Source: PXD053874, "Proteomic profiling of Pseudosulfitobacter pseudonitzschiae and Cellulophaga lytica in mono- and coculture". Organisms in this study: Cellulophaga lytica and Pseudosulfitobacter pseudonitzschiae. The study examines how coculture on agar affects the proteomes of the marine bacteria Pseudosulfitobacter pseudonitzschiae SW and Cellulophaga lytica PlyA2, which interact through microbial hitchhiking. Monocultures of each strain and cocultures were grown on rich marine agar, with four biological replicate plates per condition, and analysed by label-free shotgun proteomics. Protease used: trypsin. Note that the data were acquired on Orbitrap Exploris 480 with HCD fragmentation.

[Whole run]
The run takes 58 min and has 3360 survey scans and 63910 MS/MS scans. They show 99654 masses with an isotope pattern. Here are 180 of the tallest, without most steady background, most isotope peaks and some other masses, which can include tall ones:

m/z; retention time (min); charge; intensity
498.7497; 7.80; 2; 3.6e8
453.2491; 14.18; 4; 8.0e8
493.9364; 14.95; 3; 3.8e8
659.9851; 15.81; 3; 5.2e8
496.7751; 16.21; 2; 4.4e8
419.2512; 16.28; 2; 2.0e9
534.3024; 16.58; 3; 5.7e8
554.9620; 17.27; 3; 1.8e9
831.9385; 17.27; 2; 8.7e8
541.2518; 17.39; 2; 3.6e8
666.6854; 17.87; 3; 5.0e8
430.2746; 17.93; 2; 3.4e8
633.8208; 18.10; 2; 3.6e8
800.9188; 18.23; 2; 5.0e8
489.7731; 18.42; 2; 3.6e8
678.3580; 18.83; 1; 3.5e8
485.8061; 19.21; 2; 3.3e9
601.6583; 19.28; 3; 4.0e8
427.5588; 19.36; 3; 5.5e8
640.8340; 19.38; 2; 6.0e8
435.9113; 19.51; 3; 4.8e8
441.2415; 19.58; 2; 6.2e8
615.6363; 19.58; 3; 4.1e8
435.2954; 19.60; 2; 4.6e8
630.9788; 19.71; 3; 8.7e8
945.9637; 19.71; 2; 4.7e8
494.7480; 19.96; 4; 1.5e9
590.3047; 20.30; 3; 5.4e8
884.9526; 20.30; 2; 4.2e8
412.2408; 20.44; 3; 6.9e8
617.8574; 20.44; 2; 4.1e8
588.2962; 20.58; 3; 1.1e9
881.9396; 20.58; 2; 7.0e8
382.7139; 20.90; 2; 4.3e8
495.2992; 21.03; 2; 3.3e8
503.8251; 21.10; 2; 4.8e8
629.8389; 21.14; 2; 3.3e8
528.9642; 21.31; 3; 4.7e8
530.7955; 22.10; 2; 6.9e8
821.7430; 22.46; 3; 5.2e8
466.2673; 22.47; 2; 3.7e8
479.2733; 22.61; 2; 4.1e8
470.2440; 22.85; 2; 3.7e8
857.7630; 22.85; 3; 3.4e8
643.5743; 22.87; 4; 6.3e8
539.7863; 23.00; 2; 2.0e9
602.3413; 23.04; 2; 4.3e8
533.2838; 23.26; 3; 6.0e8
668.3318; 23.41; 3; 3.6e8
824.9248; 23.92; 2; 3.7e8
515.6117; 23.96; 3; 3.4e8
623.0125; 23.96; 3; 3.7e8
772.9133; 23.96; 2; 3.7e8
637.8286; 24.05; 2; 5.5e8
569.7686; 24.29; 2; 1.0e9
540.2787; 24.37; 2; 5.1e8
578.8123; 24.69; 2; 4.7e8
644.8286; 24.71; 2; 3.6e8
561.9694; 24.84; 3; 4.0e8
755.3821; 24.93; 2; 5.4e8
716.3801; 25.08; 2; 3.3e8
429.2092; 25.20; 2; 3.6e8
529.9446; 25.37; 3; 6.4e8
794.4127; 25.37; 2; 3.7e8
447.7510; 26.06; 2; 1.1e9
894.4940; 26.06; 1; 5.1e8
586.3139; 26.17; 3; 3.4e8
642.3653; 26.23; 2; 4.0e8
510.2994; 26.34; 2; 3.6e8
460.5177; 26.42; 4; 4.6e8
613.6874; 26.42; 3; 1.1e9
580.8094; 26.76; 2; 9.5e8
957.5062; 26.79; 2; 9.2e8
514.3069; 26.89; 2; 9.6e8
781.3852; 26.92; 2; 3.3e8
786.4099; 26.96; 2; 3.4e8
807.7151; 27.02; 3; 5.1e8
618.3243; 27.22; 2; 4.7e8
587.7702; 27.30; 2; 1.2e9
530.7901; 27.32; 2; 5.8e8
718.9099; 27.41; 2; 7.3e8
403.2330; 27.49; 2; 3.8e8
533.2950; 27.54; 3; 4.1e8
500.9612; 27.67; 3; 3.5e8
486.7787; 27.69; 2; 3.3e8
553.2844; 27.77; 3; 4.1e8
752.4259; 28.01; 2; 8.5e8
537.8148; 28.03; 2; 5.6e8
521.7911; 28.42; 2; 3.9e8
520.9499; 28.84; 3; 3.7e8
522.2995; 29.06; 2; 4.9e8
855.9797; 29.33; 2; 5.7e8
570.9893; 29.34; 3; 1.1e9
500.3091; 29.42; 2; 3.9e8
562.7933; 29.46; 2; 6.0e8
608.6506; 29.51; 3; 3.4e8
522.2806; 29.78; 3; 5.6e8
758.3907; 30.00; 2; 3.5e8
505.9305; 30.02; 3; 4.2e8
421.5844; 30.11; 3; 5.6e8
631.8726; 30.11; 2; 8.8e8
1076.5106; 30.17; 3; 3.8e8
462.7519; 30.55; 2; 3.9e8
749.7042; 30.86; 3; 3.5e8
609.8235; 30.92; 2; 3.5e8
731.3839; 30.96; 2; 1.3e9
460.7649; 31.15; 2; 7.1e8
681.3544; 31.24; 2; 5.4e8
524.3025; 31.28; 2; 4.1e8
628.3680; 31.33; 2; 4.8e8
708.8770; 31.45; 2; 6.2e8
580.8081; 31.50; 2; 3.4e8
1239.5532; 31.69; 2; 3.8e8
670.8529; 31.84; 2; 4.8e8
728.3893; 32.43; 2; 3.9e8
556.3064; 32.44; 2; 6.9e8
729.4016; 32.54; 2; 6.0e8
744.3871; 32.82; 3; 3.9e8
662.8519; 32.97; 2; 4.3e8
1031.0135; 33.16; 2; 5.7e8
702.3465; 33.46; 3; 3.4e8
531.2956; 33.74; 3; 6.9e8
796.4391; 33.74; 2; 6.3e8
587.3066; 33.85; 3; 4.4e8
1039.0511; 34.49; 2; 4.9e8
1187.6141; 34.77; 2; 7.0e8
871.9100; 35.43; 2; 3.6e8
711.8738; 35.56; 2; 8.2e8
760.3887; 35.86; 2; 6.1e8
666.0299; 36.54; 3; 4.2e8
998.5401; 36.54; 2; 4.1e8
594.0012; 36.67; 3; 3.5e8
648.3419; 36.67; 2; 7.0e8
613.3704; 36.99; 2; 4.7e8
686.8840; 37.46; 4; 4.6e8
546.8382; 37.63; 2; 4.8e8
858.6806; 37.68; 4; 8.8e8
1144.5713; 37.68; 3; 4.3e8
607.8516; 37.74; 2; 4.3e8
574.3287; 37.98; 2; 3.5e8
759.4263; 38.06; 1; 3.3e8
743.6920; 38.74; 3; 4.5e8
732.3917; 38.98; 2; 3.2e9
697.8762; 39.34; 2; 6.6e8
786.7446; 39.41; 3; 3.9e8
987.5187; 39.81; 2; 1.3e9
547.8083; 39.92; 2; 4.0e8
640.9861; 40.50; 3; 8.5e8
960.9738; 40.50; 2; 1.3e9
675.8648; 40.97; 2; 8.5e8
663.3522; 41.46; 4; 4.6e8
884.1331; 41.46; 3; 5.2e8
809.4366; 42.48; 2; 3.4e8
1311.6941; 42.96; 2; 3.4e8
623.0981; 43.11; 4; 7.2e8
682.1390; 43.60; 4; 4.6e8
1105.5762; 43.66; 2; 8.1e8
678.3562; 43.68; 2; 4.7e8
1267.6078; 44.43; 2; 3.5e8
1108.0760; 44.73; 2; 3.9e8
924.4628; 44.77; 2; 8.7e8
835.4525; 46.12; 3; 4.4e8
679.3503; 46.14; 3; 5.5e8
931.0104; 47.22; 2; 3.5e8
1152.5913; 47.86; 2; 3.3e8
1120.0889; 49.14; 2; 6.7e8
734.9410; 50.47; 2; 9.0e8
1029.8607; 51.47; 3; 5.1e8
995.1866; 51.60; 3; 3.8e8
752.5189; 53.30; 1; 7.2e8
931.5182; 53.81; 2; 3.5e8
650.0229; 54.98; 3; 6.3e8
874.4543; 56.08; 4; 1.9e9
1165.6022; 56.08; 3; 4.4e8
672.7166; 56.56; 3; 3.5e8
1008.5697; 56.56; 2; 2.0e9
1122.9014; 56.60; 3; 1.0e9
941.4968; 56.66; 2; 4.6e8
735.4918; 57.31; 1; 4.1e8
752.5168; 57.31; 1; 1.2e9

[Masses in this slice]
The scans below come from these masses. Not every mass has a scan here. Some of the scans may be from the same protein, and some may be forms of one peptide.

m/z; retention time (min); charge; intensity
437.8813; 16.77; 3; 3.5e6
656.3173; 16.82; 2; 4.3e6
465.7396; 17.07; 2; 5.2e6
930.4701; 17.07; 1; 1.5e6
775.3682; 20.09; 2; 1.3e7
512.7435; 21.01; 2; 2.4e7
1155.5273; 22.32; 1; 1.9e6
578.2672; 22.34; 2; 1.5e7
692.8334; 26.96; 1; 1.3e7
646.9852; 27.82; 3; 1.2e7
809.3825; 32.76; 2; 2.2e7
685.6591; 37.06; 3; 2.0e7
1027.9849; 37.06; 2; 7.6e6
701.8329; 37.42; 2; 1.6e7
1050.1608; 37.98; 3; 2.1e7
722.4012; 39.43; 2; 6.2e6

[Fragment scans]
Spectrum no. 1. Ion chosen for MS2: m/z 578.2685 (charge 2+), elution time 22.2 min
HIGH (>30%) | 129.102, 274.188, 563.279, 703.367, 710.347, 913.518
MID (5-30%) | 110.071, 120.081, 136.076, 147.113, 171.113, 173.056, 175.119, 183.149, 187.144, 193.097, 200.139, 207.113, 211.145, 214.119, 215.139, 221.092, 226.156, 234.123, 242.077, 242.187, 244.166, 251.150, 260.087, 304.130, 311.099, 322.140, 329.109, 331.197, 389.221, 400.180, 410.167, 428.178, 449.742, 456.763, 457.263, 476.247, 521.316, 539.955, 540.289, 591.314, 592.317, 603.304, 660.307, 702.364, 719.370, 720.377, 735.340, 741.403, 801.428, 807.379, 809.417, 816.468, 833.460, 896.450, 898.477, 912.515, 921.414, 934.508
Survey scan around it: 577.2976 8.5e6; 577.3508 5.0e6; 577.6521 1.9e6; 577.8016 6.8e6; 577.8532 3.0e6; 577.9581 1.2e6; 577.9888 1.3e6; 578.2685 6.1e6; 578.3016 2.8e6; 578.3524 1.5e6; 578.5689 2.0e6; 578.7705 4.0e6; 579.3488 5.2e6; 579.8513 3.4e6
Fragment matches: y1 +R = 175.119; y2 +V = 274.188; y4 +SD = 476.247; y5 +S = 563.279; y6 +F = 710.347; y7 +V = 809.417; y8 +S = 896.450; b2 +DG = 173.056; b3 +S = 260.087; b3-H2O = 242.077; b4-H2O = 329.109; b5-H2O = 428.178; immonium F = 120.081
Sequences that fit:
1. DGSSVFSSDVR (confidence 99%)
Source protein: TonB-dependent receptor plug (Celly_0671, F0RBA3)
Probably mixed in: GYTIQPYSPK (2+), giving y1 = 147.113; b2 = 221.092; y2 = 244.166; b3 = 322.140; y3 = 331.197; y5 = 591.314; y6 = 719.370

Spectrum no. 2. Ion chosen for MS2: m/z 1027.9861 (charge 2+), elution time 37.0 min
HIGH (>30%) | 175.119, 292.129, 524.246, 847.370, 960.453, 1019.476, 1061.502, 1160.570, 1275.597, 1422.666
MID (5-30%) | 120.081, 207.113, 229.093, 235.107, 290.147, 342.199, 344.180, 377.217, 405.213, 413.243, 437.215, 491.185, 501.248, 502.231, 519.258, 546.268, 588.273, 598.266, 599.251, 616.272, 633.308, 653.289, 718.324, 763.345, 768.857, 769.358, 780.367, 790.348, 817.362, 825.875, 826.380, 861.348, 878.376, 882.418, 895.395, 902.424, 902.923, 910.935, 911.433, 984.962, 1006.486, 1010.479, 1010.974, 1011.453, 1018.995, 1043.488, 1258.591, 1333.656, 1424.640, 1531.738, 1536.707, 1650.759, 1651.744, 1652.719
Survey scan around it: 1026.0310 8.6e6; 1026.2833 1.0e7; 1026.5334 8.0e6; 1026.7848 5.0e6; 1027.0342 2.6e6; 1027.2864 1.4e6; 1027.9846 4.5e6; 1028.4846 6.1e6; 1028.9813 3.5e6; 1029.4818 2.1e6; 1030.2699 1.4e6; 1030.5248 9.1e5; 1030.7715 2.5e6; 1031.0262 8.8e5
Fragment matches: y1 +R = 175.119; y2 +D = 290.147; y3 +F = 437.215; y4 +S = 524.246; y5 +E = 653.289; y6 +H = 790.348; y7 +G = 847.370; y8 +L = 960.453; y9 +T = 1061.502; y10 +V = 1160.570; y11 +D = 1275.597; y12 +F = 1422.666; y13 +N = 1536.707; y13++ = 768.857; y14 +N = 1650.759; y14++ = 825.875; y15++ +L = 882.418; y16++ +G = 910.935; b2 +SF = 235.107; b3 +G = 292.129; b4 +L = 405.213; b5 +N = 519.258; b7 +NF = 780.367; b8 +D = 895.395; y9-H2O = 1043.488; y14-NH3++ = 817.362; y16-NH3++ = 902.424; b5-H2O = 501.248; b5-NH3 = 502.231; b6-NH3 = 616.272; b7-NH3 = 763.345; b8-NH3 = 878.376; a2 = 207.113; a4 = 377.217; p-NH3++ = 1019.476; int(NN) = 229.093; int(NNFD) = 491.185; immonium F = 120.081; y13++ iso1 = 769.358; y14++ iso1 = 826.380; y16-NH3++ iso1 = 902.923; y16++ iso1 = 911.433
Sequences that fit:
1. SFGLNNFDVTLGHESFDR (confidence 99%)
Source protein: TonB-dependent receptor plug (Celly_0671, F0RBA3)

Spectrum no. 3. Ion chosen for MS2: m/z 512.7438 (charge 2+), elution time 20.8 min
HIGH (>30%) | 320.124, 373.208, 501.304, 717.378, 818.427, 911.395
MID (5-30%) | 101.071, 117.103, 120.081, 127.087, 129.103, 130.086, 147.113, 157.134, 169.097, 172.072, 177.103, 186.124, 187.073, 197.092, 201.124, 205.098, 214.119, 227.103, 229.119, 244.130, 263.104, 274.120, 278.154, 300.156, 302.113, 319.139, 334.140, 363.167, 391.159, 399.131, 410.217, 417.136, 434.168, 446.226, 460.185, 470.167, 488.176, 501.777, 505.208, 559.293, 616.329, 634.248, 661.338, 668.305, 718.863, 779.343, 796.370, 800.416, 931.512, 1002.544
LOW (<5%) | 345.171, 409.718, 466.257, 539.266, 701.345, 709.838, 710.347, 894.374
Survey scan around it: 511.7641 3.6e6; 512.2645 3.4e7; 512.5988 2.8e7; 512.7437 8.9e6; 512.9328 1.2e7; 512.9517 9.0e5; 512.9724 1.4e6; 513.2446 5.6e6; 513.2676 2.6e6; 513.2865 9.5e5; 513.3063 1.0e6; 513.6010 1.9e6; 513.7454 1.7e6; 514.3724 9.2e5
Fragment matches: y1 +K = 147.113; y2 +M = 278.154; y4 +NF = 539.266; y5 +E = 668.305; y6 +Q = 796.370; y7 +D = 911.395; b2 +ID = 229.119; y1-H2O = 129.103; y1-NH3 = 130.086; y6-NH3 = 779.343; y7-NH3 = 894.374; a2 = 201.124; immonium Q = 101.071; immonium F = 120.081
Sequences that fit:
1. IDQENFMK (confidence 99%)
Source protein: TonB-dependent receptor plug (Celly_0671, F0RBA3)

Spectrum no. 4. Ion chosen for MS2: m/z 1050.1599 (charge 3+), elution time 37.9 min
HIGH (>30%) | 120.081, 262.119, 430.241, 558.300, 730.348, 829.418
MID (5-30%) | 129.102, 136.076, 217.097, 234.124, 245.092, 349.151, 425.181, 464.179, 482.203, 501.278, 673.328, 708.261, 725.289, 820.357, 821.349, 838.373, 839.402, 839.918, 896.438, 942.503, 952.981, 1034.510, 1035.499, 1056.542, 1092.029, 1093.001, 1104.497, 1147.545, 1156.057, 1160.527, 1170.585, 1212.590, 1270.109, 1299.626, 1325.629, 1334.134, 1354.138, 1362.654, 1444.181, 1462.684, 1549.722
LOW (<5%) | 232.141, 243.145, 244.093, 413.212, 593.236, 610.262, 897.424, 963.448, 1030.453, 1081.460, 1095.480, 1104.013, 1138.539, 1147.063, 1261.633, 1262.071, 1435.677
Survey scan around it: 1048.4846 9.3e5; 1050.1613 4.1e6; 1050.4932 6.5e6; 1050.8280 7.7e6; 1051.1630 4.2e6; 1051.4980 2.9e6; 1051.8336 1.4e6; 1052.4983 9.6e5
Fragment matches: y2 +GR = 232.141; y4 +PT = 430.241; y5 +A = 501.278; y6 +G = 558.300; y7 +D = 673.328; y8 +G = 730.348; y9 +V = 829.418; y10 +I = 942.503; y11 +N = 1056.542; y12 +N = 1170.585; y13 +E = 1299.626; y14 +Y = 1462.684; y15 +S = 1549.722; y17++ +NK = 896.438; y18++ +I = 952.981; y19++ +Y = 1034.510; y20++ +D = 1092.029; y21++ +Q = 1156.057; y22++ +I = 1212.590; y23++ +D = 1270.109; y24++ +Q = 1334.134; y25++ +G = 1362.654; y26++ +Y = 1444.181; b2 +FN = 262.119; b3 +Y = 425.181; b4 +G = 482.203; b5 +Q = 610.262; b6 +D = 725.289; b7 +I = 838.373; b9 +QD = 1081.460; b19++ = 1160.527; y4-NH3 = 413.212; y21-NH3++ = 1147.545; y24-NH3++ = 1325.629; y25-NH3++ = 1354.138; y26-NH3++ = 1435.677; b2-NH3 = 245.092; b5-NH3 = 593.236; b6-NH3 = 708.261; b7-H2O = 820.357; b7-NH3 = 821.349; b18-NH3++ = 1095.480; a2 = 234.124; int(NK) = 243.145; int(QD) = 244.093; int(YGQ) = 349.151; int(YGQD) = 464.179; immonium F = 120.081; immonium Y = 136.076
Sequences that fit:
1. FNYGQDIQDYINKSYENNIVGDGAPTGR (confidence 99%)
Source protein: TonB-dependent receptor plug (Celly_0671, F0RBA3)

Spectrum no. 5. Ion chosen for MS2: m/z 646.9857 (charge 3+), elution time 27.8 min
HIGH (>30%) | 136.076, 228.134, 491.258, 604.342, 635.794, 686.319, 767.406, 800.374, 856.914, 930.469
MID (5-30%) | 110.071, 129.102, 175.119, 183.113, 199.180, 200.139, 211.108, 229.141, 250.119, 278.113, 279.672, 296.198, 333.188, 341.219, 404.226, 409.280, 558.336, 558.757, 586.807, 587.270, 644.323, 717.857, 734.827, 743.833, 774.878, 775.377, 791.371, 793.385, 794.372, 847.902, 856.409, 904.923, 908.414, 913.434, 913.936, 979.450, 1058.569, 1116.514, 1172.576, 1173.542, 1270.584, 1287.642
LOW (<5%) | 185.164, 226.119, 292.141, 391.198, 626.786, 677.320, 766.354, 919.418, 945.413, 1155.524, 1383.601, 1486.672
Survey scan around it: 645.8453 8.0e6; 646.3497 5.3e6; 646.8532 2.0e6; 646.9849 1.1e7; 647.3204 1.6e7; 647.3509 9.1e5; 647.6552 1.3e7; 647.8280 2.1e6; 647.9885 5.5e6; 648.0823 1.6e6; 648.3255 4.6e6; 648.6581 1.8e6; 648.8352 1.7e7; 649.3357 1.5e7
Fragment matches: y1 +R = 175.119; y3 +SA = 333.188; y4 +A = 404.226; y5 +S = 491.258; y6 +I = 604.342; y7 +Y = 767.406; y8 +Y = 930.469; y9 +K = 1058.569; y10++ +N = 586.807; y11 +D = 1287.642; y11++ = 644.323; y12++ +F = 717.857; y13++ +N = 774.878; y14++ +Y = 856.409; y15++ +N = 913.434; b2 +LN = 228.134; b3 +Y = 391.198; y14-NH3++ = 847.902; y15-NH3++ = 904.923; b2-NH3 = 211.108; a2 = 200.139; int(NY-CO) = 250.119; int(NY) = 278.113; immonium Y = 136.076; y13++ iso1 = 775.377; y14++ iso1 = 856.914; y15++ iso1 = 913.936
Sequences that fit:
1. LNYNFDNKYYISASAR (confidence 99%)
Source protein: TonB-dependent receptor plug (Celly_0671, F0RBA3)

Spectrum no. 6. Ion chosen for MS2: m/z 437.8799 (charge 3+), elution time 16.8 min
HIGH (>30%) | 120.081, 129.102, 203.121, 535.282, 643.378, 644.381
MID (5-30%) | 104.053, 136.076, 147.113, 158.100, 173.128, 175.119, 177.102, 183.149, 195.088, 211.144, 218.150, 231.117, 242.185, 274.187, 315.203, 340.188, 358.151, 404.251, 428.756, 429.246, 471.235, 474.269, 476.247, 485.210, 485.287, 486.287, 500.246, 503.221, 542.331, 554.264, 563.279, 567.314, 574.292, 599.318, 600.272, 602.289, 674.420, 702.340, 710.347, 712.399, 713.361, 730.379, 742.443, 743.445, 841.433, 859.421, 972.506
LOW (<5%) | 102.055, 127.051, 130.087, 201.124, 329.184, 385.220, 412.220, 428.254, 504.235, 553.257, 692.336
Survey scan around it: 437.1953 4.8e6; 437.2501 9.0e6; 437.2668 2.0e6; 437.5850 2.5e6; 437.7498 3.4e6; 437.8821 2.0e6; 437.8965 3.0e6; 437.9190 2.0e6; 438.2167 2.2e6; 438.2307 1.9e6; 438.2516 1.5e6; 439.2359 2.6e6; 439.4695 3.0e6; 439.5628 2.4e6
Relative to scan 1, this peptide measures about 156.10 Da heavier. Recurring here: scan 1's y1, y2, y4, y5 and y6.
Fragment matches: y1 +R = 175.119; y2 +V = 274.187; y4 +SD = 476.247; y5 +S = 563.279; y6 +F = 710.347; b5 = 503.221; b6 +V = 602.289; y6-H2O = 692.336; b5-H2O = 485.210; a6 = 574.292; immonium F = 120.081
Sequences that fit:
1. RDGSSVFSSDVR (confidence 90%)
Source protein: TonB-dependent receptor plug (Celly_0671, F0RBA3)
Probably mixed in: GHYIELVDHTK (3+), giving y1 = 147.113; b2 = 195.088; b3 = 358.151; y3 = 385.220; b4 = 471.235; y4 = 500.246; y5 = 599.318; y6 = 712.399; b6 = 713.361

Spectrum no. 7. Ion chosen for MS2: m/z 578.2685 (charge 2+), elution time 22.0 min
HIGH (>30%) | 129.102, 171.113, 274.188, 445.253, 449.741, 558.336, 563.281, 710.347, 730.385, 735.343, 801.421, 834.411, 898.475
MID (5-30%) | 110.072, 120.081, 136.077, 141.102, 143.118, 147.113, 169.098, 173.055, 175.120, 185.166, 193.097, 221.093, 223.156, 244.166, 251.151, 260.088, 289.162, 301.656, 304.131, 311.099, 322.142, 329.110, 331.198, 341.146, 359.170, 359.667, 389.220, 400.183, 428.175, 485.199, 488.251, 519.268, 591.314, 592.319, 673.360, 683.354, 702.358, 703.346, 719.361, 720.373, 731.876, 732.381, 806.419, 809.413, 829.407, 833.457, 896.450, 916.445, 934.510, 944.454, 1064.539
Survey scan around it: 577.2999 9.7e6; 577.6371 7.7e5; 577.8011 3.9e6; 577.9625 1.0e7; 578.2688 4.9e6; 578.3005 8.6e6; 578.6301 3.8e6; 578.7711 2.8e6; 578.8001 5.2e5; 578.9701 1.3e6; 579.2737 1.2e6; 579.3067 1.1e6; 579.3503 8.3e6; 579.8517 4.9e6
Same precursor as scan 1 and at about the same time. Shared peaks include that scan's b2, b3, y1, y2, y5, y6, y7 and y8.
Fragment matches: y1 +R = 175.120; y2 +V = 274.188; y3 +D = 389.220; y5 +SS = 563.281; y6 +F = 710.347; y7 +V = 809.413; y8 +S = 896.450; b2 +DG = 173.055; b3 +S = 260.088; b4-H2O = 329.110; b5-H2O = 428.175; int(FSS-H2O) = 304.131; int(FSS) = 322.142; immonium F = 120.081
Sequences that fit:
1. DGSSVFSSDVR (confidence 99%)
Source protein: TonB-dependent receptor plug (Celly_0671, F0RBA3)
Probably mixed in: HIGPNTDVPAGDIGVGGR (3+), giving b2 = 251.151; y3 = 289.162; y5 = 445.253; b5 = 519.268; y6 = 558.336; y7 = 673.360; y8 = 730.385; b7 = 735.343; y9 = 801.421; b8 = 834.411; y10 = 898.475

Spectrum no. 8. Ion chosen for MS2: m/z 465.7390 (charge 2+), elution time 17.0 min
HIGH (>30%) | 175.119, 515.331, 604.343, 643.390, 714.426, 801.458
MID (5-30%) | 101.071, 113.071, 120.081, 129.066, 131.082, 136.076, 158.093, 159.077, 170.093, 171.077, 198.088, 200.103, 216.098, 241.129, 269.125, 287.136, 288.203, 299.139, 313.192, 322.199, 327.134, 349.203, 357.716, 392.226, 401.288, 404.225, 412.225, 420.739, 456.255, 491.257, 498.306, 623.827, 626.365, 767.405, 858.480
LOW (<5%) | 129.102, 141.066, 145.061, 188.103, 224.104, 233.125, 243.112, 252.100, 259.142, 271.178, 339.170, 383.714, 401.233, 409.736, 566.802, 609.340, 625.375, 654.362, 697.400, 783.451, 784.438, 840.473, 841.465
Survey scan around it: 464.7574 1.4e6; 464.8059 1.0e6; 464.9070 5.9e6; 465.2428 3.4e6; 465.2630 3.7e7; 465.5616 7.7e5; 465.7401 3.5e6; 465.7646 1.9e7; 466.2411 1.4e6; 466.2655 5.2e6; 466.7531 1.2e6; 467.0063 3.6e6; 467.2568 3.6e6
Against scan 5, this peptide measures about 1008.47 Da lighter. Recurring here: scan 5's y1, y4, y5, y6 and y7.
Fragment matches: y1 +R = 175.119; y4 +ASA = 404.225; y5 +S = 491.257; y6 +I = 604.343; y7 +Y = 767.405; b2 +YY = 327.134; y1-NH3 = 158.093; a2 = 299.139; a3 = 412.225; immonium Y = 136.076
Sequences that fit:
1. YYISASAR (confidence 85%)
Source protein: TonB-dependent receptor plug (Celly_0671, F0RBA3)
Probably mixed in: AGSAQNLLR (2+), giving b2 = 129.066; b3 = 216.098; b4 = 287.136; y2 = 288.203; y3 = 401.288; y4 = 515.331; y5 = 643.390; y6 = 714.426; y7 = 801.458; y8 = 858.480

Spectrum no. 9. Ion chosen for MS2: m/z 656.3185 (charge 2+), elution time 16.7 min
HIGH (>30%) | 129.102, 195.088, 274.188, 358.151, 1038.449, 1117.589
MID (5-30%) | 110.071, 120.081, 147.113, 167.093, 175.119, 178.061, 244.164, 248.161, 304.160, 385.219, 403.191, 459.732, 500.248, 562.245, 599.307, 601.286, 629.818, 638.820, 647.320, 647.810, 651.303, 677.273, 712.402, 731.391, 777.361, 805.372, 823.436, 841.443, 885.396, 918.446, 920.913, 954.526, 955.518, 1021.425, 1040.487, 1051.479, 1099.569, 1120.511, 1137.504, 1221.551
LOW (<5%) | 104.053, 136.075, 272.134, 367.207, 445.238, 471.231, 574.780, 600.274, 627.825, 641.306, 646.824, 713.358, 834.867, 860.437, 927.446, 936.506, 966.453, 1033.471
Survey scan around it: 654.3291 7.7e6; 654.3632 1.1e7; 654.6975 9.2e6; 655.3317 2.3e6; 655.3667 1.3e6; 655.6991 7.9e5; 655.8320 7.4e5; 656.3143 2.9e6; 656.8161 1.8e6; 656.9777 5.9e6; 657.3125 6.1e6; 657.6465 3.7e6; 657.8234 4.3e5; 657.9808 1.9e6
Fragment matches: y1 +R = 175.119; y2 +V = 274.188; y10 = 1040.487; b2 +RD = 272.134; b10 = 1038.449; b11 +V = 1137.504; y9-NH3 = 966.453; b10-NH3 = 1021.425; p-H2O++ = 647.320; p-NH3++ = 647.810; immonium F = 120.081
Sequences that fit:
1. RDGSSVFSSDVR (confidence 90%)
Source protein: TonB-dependent receptor plug (Celly_0671, F0RBA3)
Probably mixed in: KATDGQFTSDIKDEEER (3+), giving y2 = 304.160; y4 = 562.245; y5 = 677.273; y6 = 805.372; y7 = 918.446; y9 = 1120.511; y10 = 1221.551

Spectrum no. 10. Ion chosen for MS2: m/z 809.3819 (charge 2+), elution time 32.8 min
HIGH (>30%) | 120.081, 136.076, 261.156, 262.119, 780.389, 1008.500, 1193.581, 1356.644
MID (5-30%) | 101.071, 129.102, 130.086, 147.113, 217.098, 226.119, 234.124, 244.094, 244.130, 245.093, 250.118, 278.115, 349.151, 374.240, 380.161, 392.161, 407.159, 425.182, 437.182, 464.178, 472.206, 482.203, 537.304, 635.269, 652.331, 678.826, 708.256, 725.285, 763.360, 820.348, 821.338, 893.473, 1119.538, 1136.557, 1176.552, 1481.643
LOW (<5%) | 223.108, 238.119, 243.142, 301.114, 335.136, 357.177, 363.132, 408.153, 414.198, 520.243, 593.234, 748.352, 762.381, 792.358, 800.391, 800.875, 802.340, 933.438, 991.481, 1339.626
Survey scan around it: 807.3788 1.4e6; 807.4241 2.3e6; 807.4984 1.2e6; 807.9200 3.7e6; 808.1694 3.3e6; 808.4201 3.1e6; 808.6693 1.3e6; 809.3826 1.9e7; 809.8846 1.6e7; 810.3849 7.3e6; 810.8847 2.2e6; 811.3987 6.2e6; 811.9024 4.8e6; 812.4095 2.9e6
Against scan 4, this peptide measures about 1530.71 Da lighter. Shared peaks include scan 4's b2, b3, b4 and b6. Shifted by that mass, divided by the ion's charge: scan 4's y26++ to 678.826 (y11++ here).
Fragment matches: y1 +K = 147.113; y2 +N = 261.156; y3 +I = 374.240; y4 +Y = 537.304; y5 +D = 652.331; y6 +Q = 780.389; y7 +I = 893.473; y8 +D = 1008.500; y9 +Q = 1136.557; y10 +G = 1193.581; y11 +Y = 1356.644; y11++ = 678.826; b2 +FN = 262.119; b3 +Y = 425.182; b4 +G = 482.203; b6 +QD = 725.285; y1-H2O = 129.102; y1-NH3 = 130.086; y2-NH3 = 244.130; y6-H2O = 762.381; y6-NH3 = 763.360; y8-NH3 = 991.481; y9-NH3 = 1119.538; y10-NH3 = 1176.552; y11-NH3 = 1339.626; b2-NH3 = 245.093; b3-NH3 = 408.153; b5-NH3 = 593.234; b6-NH3 = 708.256; a2 = 234.124; p-NH3++ = 800.875; int(QD) = 244.094; int(NY-CO) = 250.118; int(NY) = 278.115; int(GQD) = 301.114; int(NYG) = 335.136; int(YGQ) = 349.151; int(QDI) = 357.177; int(QDY) = 407.159; int(GQDI) = 414.198; int(YGQD) = 464.178; int(DIQD) = 472.206; int(IQDY) = 520.243; immonium Q = 101.071; immonium F = 120.081; immonium Y = 136.076
Sequences that fit:
1. FNYGQDIQDYINK (confidence 99%)
Source protein: TonB-dependent receptor plug (Celly_0671, F0RBA3)

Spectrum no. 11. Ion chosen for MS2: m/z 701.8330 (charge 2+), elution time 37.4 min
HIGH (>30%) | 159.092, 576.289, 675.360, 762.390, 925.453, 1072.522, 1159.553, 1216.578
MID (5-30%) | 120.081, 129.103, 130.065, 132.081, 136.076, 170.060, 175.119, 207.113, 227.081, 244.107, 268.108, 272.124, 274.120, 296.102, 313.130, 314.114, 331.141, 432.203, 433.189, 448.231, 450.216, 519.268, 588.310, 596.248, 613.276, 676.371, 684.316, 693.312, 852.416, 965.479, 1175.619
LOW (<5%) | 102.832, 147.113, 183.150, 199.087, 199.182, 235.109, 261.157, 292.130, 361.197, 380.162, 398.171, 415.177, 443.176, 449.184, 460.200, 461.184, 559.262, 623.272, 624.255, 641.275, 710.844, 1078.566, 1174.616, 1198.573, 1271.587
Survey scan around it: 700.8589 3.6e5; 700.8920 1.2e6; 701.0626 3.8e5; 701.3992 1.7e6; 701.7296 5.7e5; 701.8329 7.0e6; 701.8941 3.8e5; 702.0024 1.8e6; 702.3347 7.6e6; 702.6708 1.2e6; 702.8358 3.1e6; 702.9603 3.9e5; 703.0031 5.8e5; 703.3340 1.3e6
Fragment matches: y1 +R = 175.119; y2 +W = 361.197; y3 +S = 448.231; y4 +A = 519.268; y5 +G = 576.289; y6 +V = 675.360; y7 +S = 762.390; y8 +Y = 925.453; y9 +F = 1072.522; y10 +S = 1159.553; y11 +G = 1216.578; b2 +WG = 244.107; b3 +S = 331.141; b5 +FY = 641.275; y5-NH3 = 559.262; y11-H2O = 1198.573; b3-H2O = 313.130; b4-H2O = 460.200; a5 = 613.276; p-NH3++ = 693.312; int(SF-CO) = 207.113; int(SF) = 235.109; int(SW) = 274.120; int(GSF) = 292.130; int(SFY-H2O) = 380.162; int(SFY) = 398.171; immonium F = 120.081; immonium Y = 136.076; immonium W = 159.092
Sequences that fit:
1. WGSFYSVGASWR (confidence 99%)
Source protein: TonB-dependent receptor plug (Celly_0671, F0RBA3)

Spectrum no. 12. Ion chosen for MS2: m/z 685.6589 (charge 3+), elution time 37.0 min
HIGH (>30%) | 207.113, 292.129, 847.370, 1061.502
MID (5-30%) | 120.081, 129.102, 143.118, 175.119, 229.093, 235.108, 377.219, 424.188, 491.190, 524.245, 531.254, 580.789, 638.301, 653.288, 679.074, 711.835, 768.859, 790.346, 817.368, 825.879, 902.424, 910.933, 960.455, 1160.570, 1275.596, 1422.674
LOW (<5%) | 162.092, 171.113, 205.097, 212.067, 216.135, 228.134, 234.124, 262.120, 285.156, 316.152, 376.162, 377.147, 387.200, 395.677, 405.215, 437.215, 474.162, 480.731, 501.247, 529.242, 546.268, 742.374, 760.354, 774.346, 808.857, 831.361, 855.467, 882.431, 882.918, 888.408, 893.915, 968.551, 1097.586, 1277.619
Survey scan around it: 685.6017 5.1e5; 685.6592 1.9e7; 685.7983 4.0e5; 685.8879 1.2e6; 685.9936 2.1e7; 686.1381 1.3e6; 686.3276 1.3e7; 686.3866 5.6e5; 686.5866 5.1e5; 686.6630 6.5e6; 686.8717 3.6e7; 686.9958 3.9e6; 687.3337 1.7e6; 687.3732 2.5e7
Same neutral mass as scan 2, in a different charge state and at about the same time. Shared peaks include scan 2's y8, y9, y10, y11, y12, y13++, y14++ and y16++.
Fragment matches: y1 +R = 175.119; y3 +FD = 437.215; y4 +S = 524.245; y5 +E = 653.288; y6 +H = 790.346; y6++ = 395.677; y7 +G = 847.370; y7++ = 424.188; y8 +L = 960.455; y8++ = 480.731; y9 +T = 1061.502; y9++ = 531.254; y10 +V = 1160.570; y10++ = 580.789; y11 +D = 1275.596; y11++ = 638.301; y12 +F = 1422.674; y12++ = 711.835; y13++ +N = 768.859; y14++ +N = 825.879; y16++ +GL = 910.933; b2 +SF = 235.108; b3 +G = 292.129; b4 +L = 405.215; y14-NH3++ = 817.368; y16-NH3++ = 902.424; b4-H2O = 387.200; b5-H2O = 501.247; a2 = 207.113; a4 = 377.219; int(GL-CO) = 143.118; int(GL) = 171.113; int(FG) = 205.097; int(LN) = 228.134; int(NN) = 229.093; int(NF-CO) = 234.124; int(NF) = 262.120; int(GLN) = 285.156; int(DVT) = 316.152; int(NNF) = 376.162; int(NFD) = 377.147; int(NNFD) = 491.190; immonium F = 120.081
Sequences that fit:
1. SFGLNNFDVTLGHESFDR (confidence 99%)
Source protein: TonB-dependent receptor plug (Celly_0671, F0RBA3)

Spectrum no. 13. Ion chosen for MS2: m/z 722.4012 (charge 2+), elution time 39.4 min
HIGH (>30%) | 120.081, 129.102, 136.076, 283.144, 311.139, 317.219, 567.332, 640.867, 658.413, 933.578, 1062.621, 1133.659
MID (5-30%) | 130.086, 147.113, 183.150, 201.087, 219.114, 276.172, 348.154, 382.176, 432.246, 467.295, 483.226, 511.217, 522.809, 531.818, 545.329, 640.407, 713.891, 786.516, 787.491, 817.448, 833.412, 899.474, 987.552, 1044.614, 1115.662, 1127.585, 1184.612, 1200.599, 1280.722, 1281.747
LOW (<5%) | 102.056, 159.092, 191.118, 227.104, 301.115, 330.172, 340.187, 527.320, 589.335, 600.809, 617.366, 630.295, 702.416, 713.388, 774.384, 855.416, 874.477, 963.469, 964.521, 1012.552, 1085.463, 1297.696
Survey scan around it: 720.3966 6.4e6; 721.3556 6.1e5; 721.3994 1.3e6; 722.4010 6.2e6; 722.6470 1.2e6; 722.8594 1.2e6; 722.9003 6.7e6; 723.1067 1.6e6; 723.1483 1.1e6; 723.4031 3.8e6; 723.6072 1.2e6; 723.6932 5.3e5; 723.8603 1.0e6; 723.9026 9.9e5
Fragment matches: y1 +K = 147.113; y3 +GL = 317.219; y4 +D = 432.246; y5 +L = 545.329; y6 +L = 658.413; y7 +K = 786.516; y8 +F = 933.578; y8++ = 467.295; y9 +E = 1062.621; y9++ = 531.818; y10 +A = 1133.659; y10++ = 567.332; y11 +F = 1280.722; y11++ = 640.867; b2 +YF = 311.139; b3 +A = 382.176; b4 +E = 511.217; b7 +FKL = 899.474; b8 +L = 1012.552; b9 +D = 1127.585; b10 +G = 1184.612; b11 +L = 1297.696; y1-H2O = 129.102; y1-NH3 = 130.086; y5-H2O = 527.320; y6-H2O = 640.407; y9-H2O = 1044.614; y9-H2O++ = 522.809; a2 = 283.144; a4 = 483.226; p-H2O++ = 713.388; p-NH3++ = 713.891; int(FA-CO) = 191.118; int(AE) = 201.087; int(FA) = 219.114; int(FK) = 276.172; int(FAE) = 348.154; immonium E = 102.056; immonium F = 120.081; immonium Y = 136.076
Sequences that fit:
1. YFAEFKLLDGLK (confidence 99%)
Source protein: TonB-dependent receptor plug (Celly_0671, F0RBA3)

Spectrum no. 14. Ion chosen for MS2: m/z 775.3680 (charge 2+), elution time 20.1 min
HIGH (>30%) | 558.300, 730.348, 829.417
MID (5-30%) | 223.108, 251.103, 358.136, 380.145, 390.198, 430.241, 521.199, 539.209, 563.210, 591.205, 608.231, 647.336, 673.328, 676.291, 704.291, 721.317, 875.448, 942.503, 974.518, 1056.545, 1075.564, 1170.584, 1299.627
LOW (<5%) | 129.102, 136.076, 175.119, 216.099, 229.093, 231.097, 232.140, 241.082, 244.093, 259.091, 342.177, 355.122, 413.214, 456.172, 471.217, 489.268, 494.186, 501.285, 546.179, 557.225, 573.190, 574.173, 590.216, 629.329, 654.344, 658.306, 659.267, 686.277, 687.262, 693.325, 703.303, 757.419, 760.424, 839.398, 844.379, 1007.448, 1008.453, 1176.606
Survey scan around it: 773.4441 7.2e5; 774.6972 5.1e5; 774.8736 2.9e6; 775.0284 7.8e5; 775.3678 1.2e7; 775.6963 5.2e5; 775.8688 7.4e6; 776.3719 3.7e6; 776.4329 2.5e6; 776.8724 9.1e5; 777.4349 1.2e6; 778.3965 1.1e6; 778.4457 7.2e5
Against scan 4, the neutral mass is about 1598.74 Da lighter. Shared peaks include that scan's y6, y7, y8, y9, y10, y11, y12 and y13.
Fragment matches: y1 +R = 175.119; y2 +G = 232.140; y4 +PT = 430.241; y6 +GA = 558.300; y7 +D = 673.328; y8 +G = 730.348; y9 +V = 829.417; y10 +I = 942.503; y11 +N = 1056.545; y12 +N = 1170.584; y13 +E = 1299.627; b2 +SY = 251.103; b3 +E = 380.145; b4 +N = 494.186; b5 +N = 608.231; b6 +I = 721.317; y4-NH3 = 413.214; b5-H2O = 590.216; b5-NH3 = 591.205; b6-H2O = 703.303; b6-NH3 = 704.291; a2 = 223.108; a6 = 693.325; int(EN-CO) = 216.099; int(NN) = 229.093; int(EN) = 244.093; int(NNI) = 342.177; int(ENN) = 358.136; int(ENNI) = 471.217; int(YENN) = 521.199; immonium Y = 136.076
Sequences that fit:
1. SYENNIVGDGAPTGR (confidence 99%)
Source protein: TonB-dependent receptor plug (Celly_0671, F0RBA3)
Probably mixed in: EENTTVDISAVNEK (2+), giving b2 = 259.091; y3 = 390.198; y4 = 489.268; y6 = 647.336; y7 = 760.424; y8 = 875.448; y9 = 974.518; y10 = 1075.564; y11 = 1176.606

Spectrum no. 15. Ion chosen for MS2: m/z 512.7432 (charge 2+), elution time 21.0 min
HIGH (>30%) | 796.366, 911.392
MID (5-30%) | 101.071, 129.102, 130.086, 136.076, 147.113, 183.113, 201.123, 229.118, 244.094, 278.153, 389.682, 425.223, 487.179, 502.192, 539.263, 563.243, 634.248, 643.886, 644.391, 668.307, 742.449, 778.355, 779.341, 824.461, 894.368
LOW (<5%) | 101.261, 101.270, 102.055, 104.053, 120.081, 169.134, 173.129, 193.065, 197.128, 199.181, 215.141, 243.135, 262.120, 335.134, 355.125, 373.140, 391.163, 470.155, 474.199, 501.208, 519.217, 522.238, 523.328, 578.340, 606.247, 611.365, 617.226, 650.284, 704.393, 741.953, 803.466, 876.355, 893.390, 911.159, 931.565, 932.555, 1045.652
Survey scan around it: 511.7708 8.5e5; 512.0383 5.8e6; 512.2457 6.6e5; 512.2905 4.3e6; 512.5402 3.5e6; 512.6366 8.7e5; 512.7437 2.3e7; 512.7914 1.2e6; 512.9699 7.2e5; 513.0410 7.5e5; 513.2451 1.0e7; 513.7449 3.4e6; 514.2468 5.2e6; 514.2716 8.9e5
The same precursor as scan 3 and at about the same time. The peaks in common include scan 3's b2, y1, y2, y4, y5, y6 and y7.
Fragment matches: y1 +K = 147.113; y2 +M = 278.153; y3 +F = 425.223; y4 +N = 539.263; y5 +E = 668.307; y6 +Q = 796.366; y7 +D = 911.392; b2 +ID = 229.118; y1-H2O = 129.102; y1-NH3 = 130.086; y4-NH3 = 522.238; y6-H2O = 778.355; y6-NH3 = 779.341; y6-H2O++ = 389.682; y7-H2O = 893.390; y7-NH3 = 894.368; a2 = 201.123; int(DQ) = 244.094; int(NF) = 262.120; int(ENF) = 391.163; int(DQEN) = 487.179; int(QENF) = 519.217; immonium Q = 101.071; immonium E = 102.055; immonium M = 104.053; immonium F = 120.081
Sequences that fit:
1. IDQENFMK (confidence 99%)
Source protein: TonB-dependent receptor plug (Celly_0671, F0RBA3)

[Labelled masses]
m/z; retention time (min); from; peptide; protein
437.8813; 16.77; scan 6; RDGSSVFSSDVR; TonB-dependent receptor plug (F0RBA3)
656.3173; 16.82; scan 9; RDGSSVFSSDVR; TonB-dependent receptor plug (F0RBA3)
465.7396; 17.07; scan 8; YYISASAR; TonB-dependent receptor plug (F0RBA3)
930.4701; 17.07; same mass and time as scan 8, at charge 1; YYISASAR; TonB-dependent receptor plug (F0RBA3)
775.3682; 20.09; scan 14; SYENNIVGDGAPTGR; TonB-dependent receptor plug (F0RBA3)
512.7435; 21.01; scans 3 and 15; IDQENFMK; TonB-dependent receptor plug (F0RBA3)
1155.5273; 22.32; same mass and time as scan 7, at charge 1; DGSSVFSSDVR; TonB-dependent receptor plug (F0RBA3)
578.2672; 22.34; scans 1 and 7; DGSSVFSSDVR; TonB-dependent receptor plug (F0RBA3)
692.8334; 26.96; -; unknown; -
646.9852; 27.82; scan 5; LNYNFDNKYYISASAR; TonB-dependent receptor plug (F0RBA3)
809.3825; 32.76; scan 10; FNYGQDIQDYINK; TonB-dependent receptor plug (F0RBA3)
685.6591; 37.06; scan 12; SFGLNNFDVTLGHESFDR; TonB-dependent receptor plug (F0RBA3)
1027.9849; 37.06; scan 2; SFGLNNFDVTLGHESFDR; TonB-dependent receptor plug (F0RBA3)
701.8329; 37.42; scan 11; WGSFYSVGASWR; TonB-dependent receptor plug (F0RBA3)
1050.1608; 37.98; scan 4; FNYGQDIQDYINKSYENNIVGDGAPTGR; TonB-dependent receptor plug (F0RBA3)
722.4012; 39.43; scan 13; YFAEFKLLDGLK; TonB-dependent receptor plug (F0RBA3)

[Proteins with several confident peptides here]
- Scans 1, 2, 3, 4, 5, 6, 7, 8, 9, 10, 11, 12, 13, 14 and 15: 11 peptides of TonB-dependent receptor plug (Celly_0671, F0RBA3). These scans cover residues 487-498, 501-528, 550-567 and 612-659 of its 1045 residues.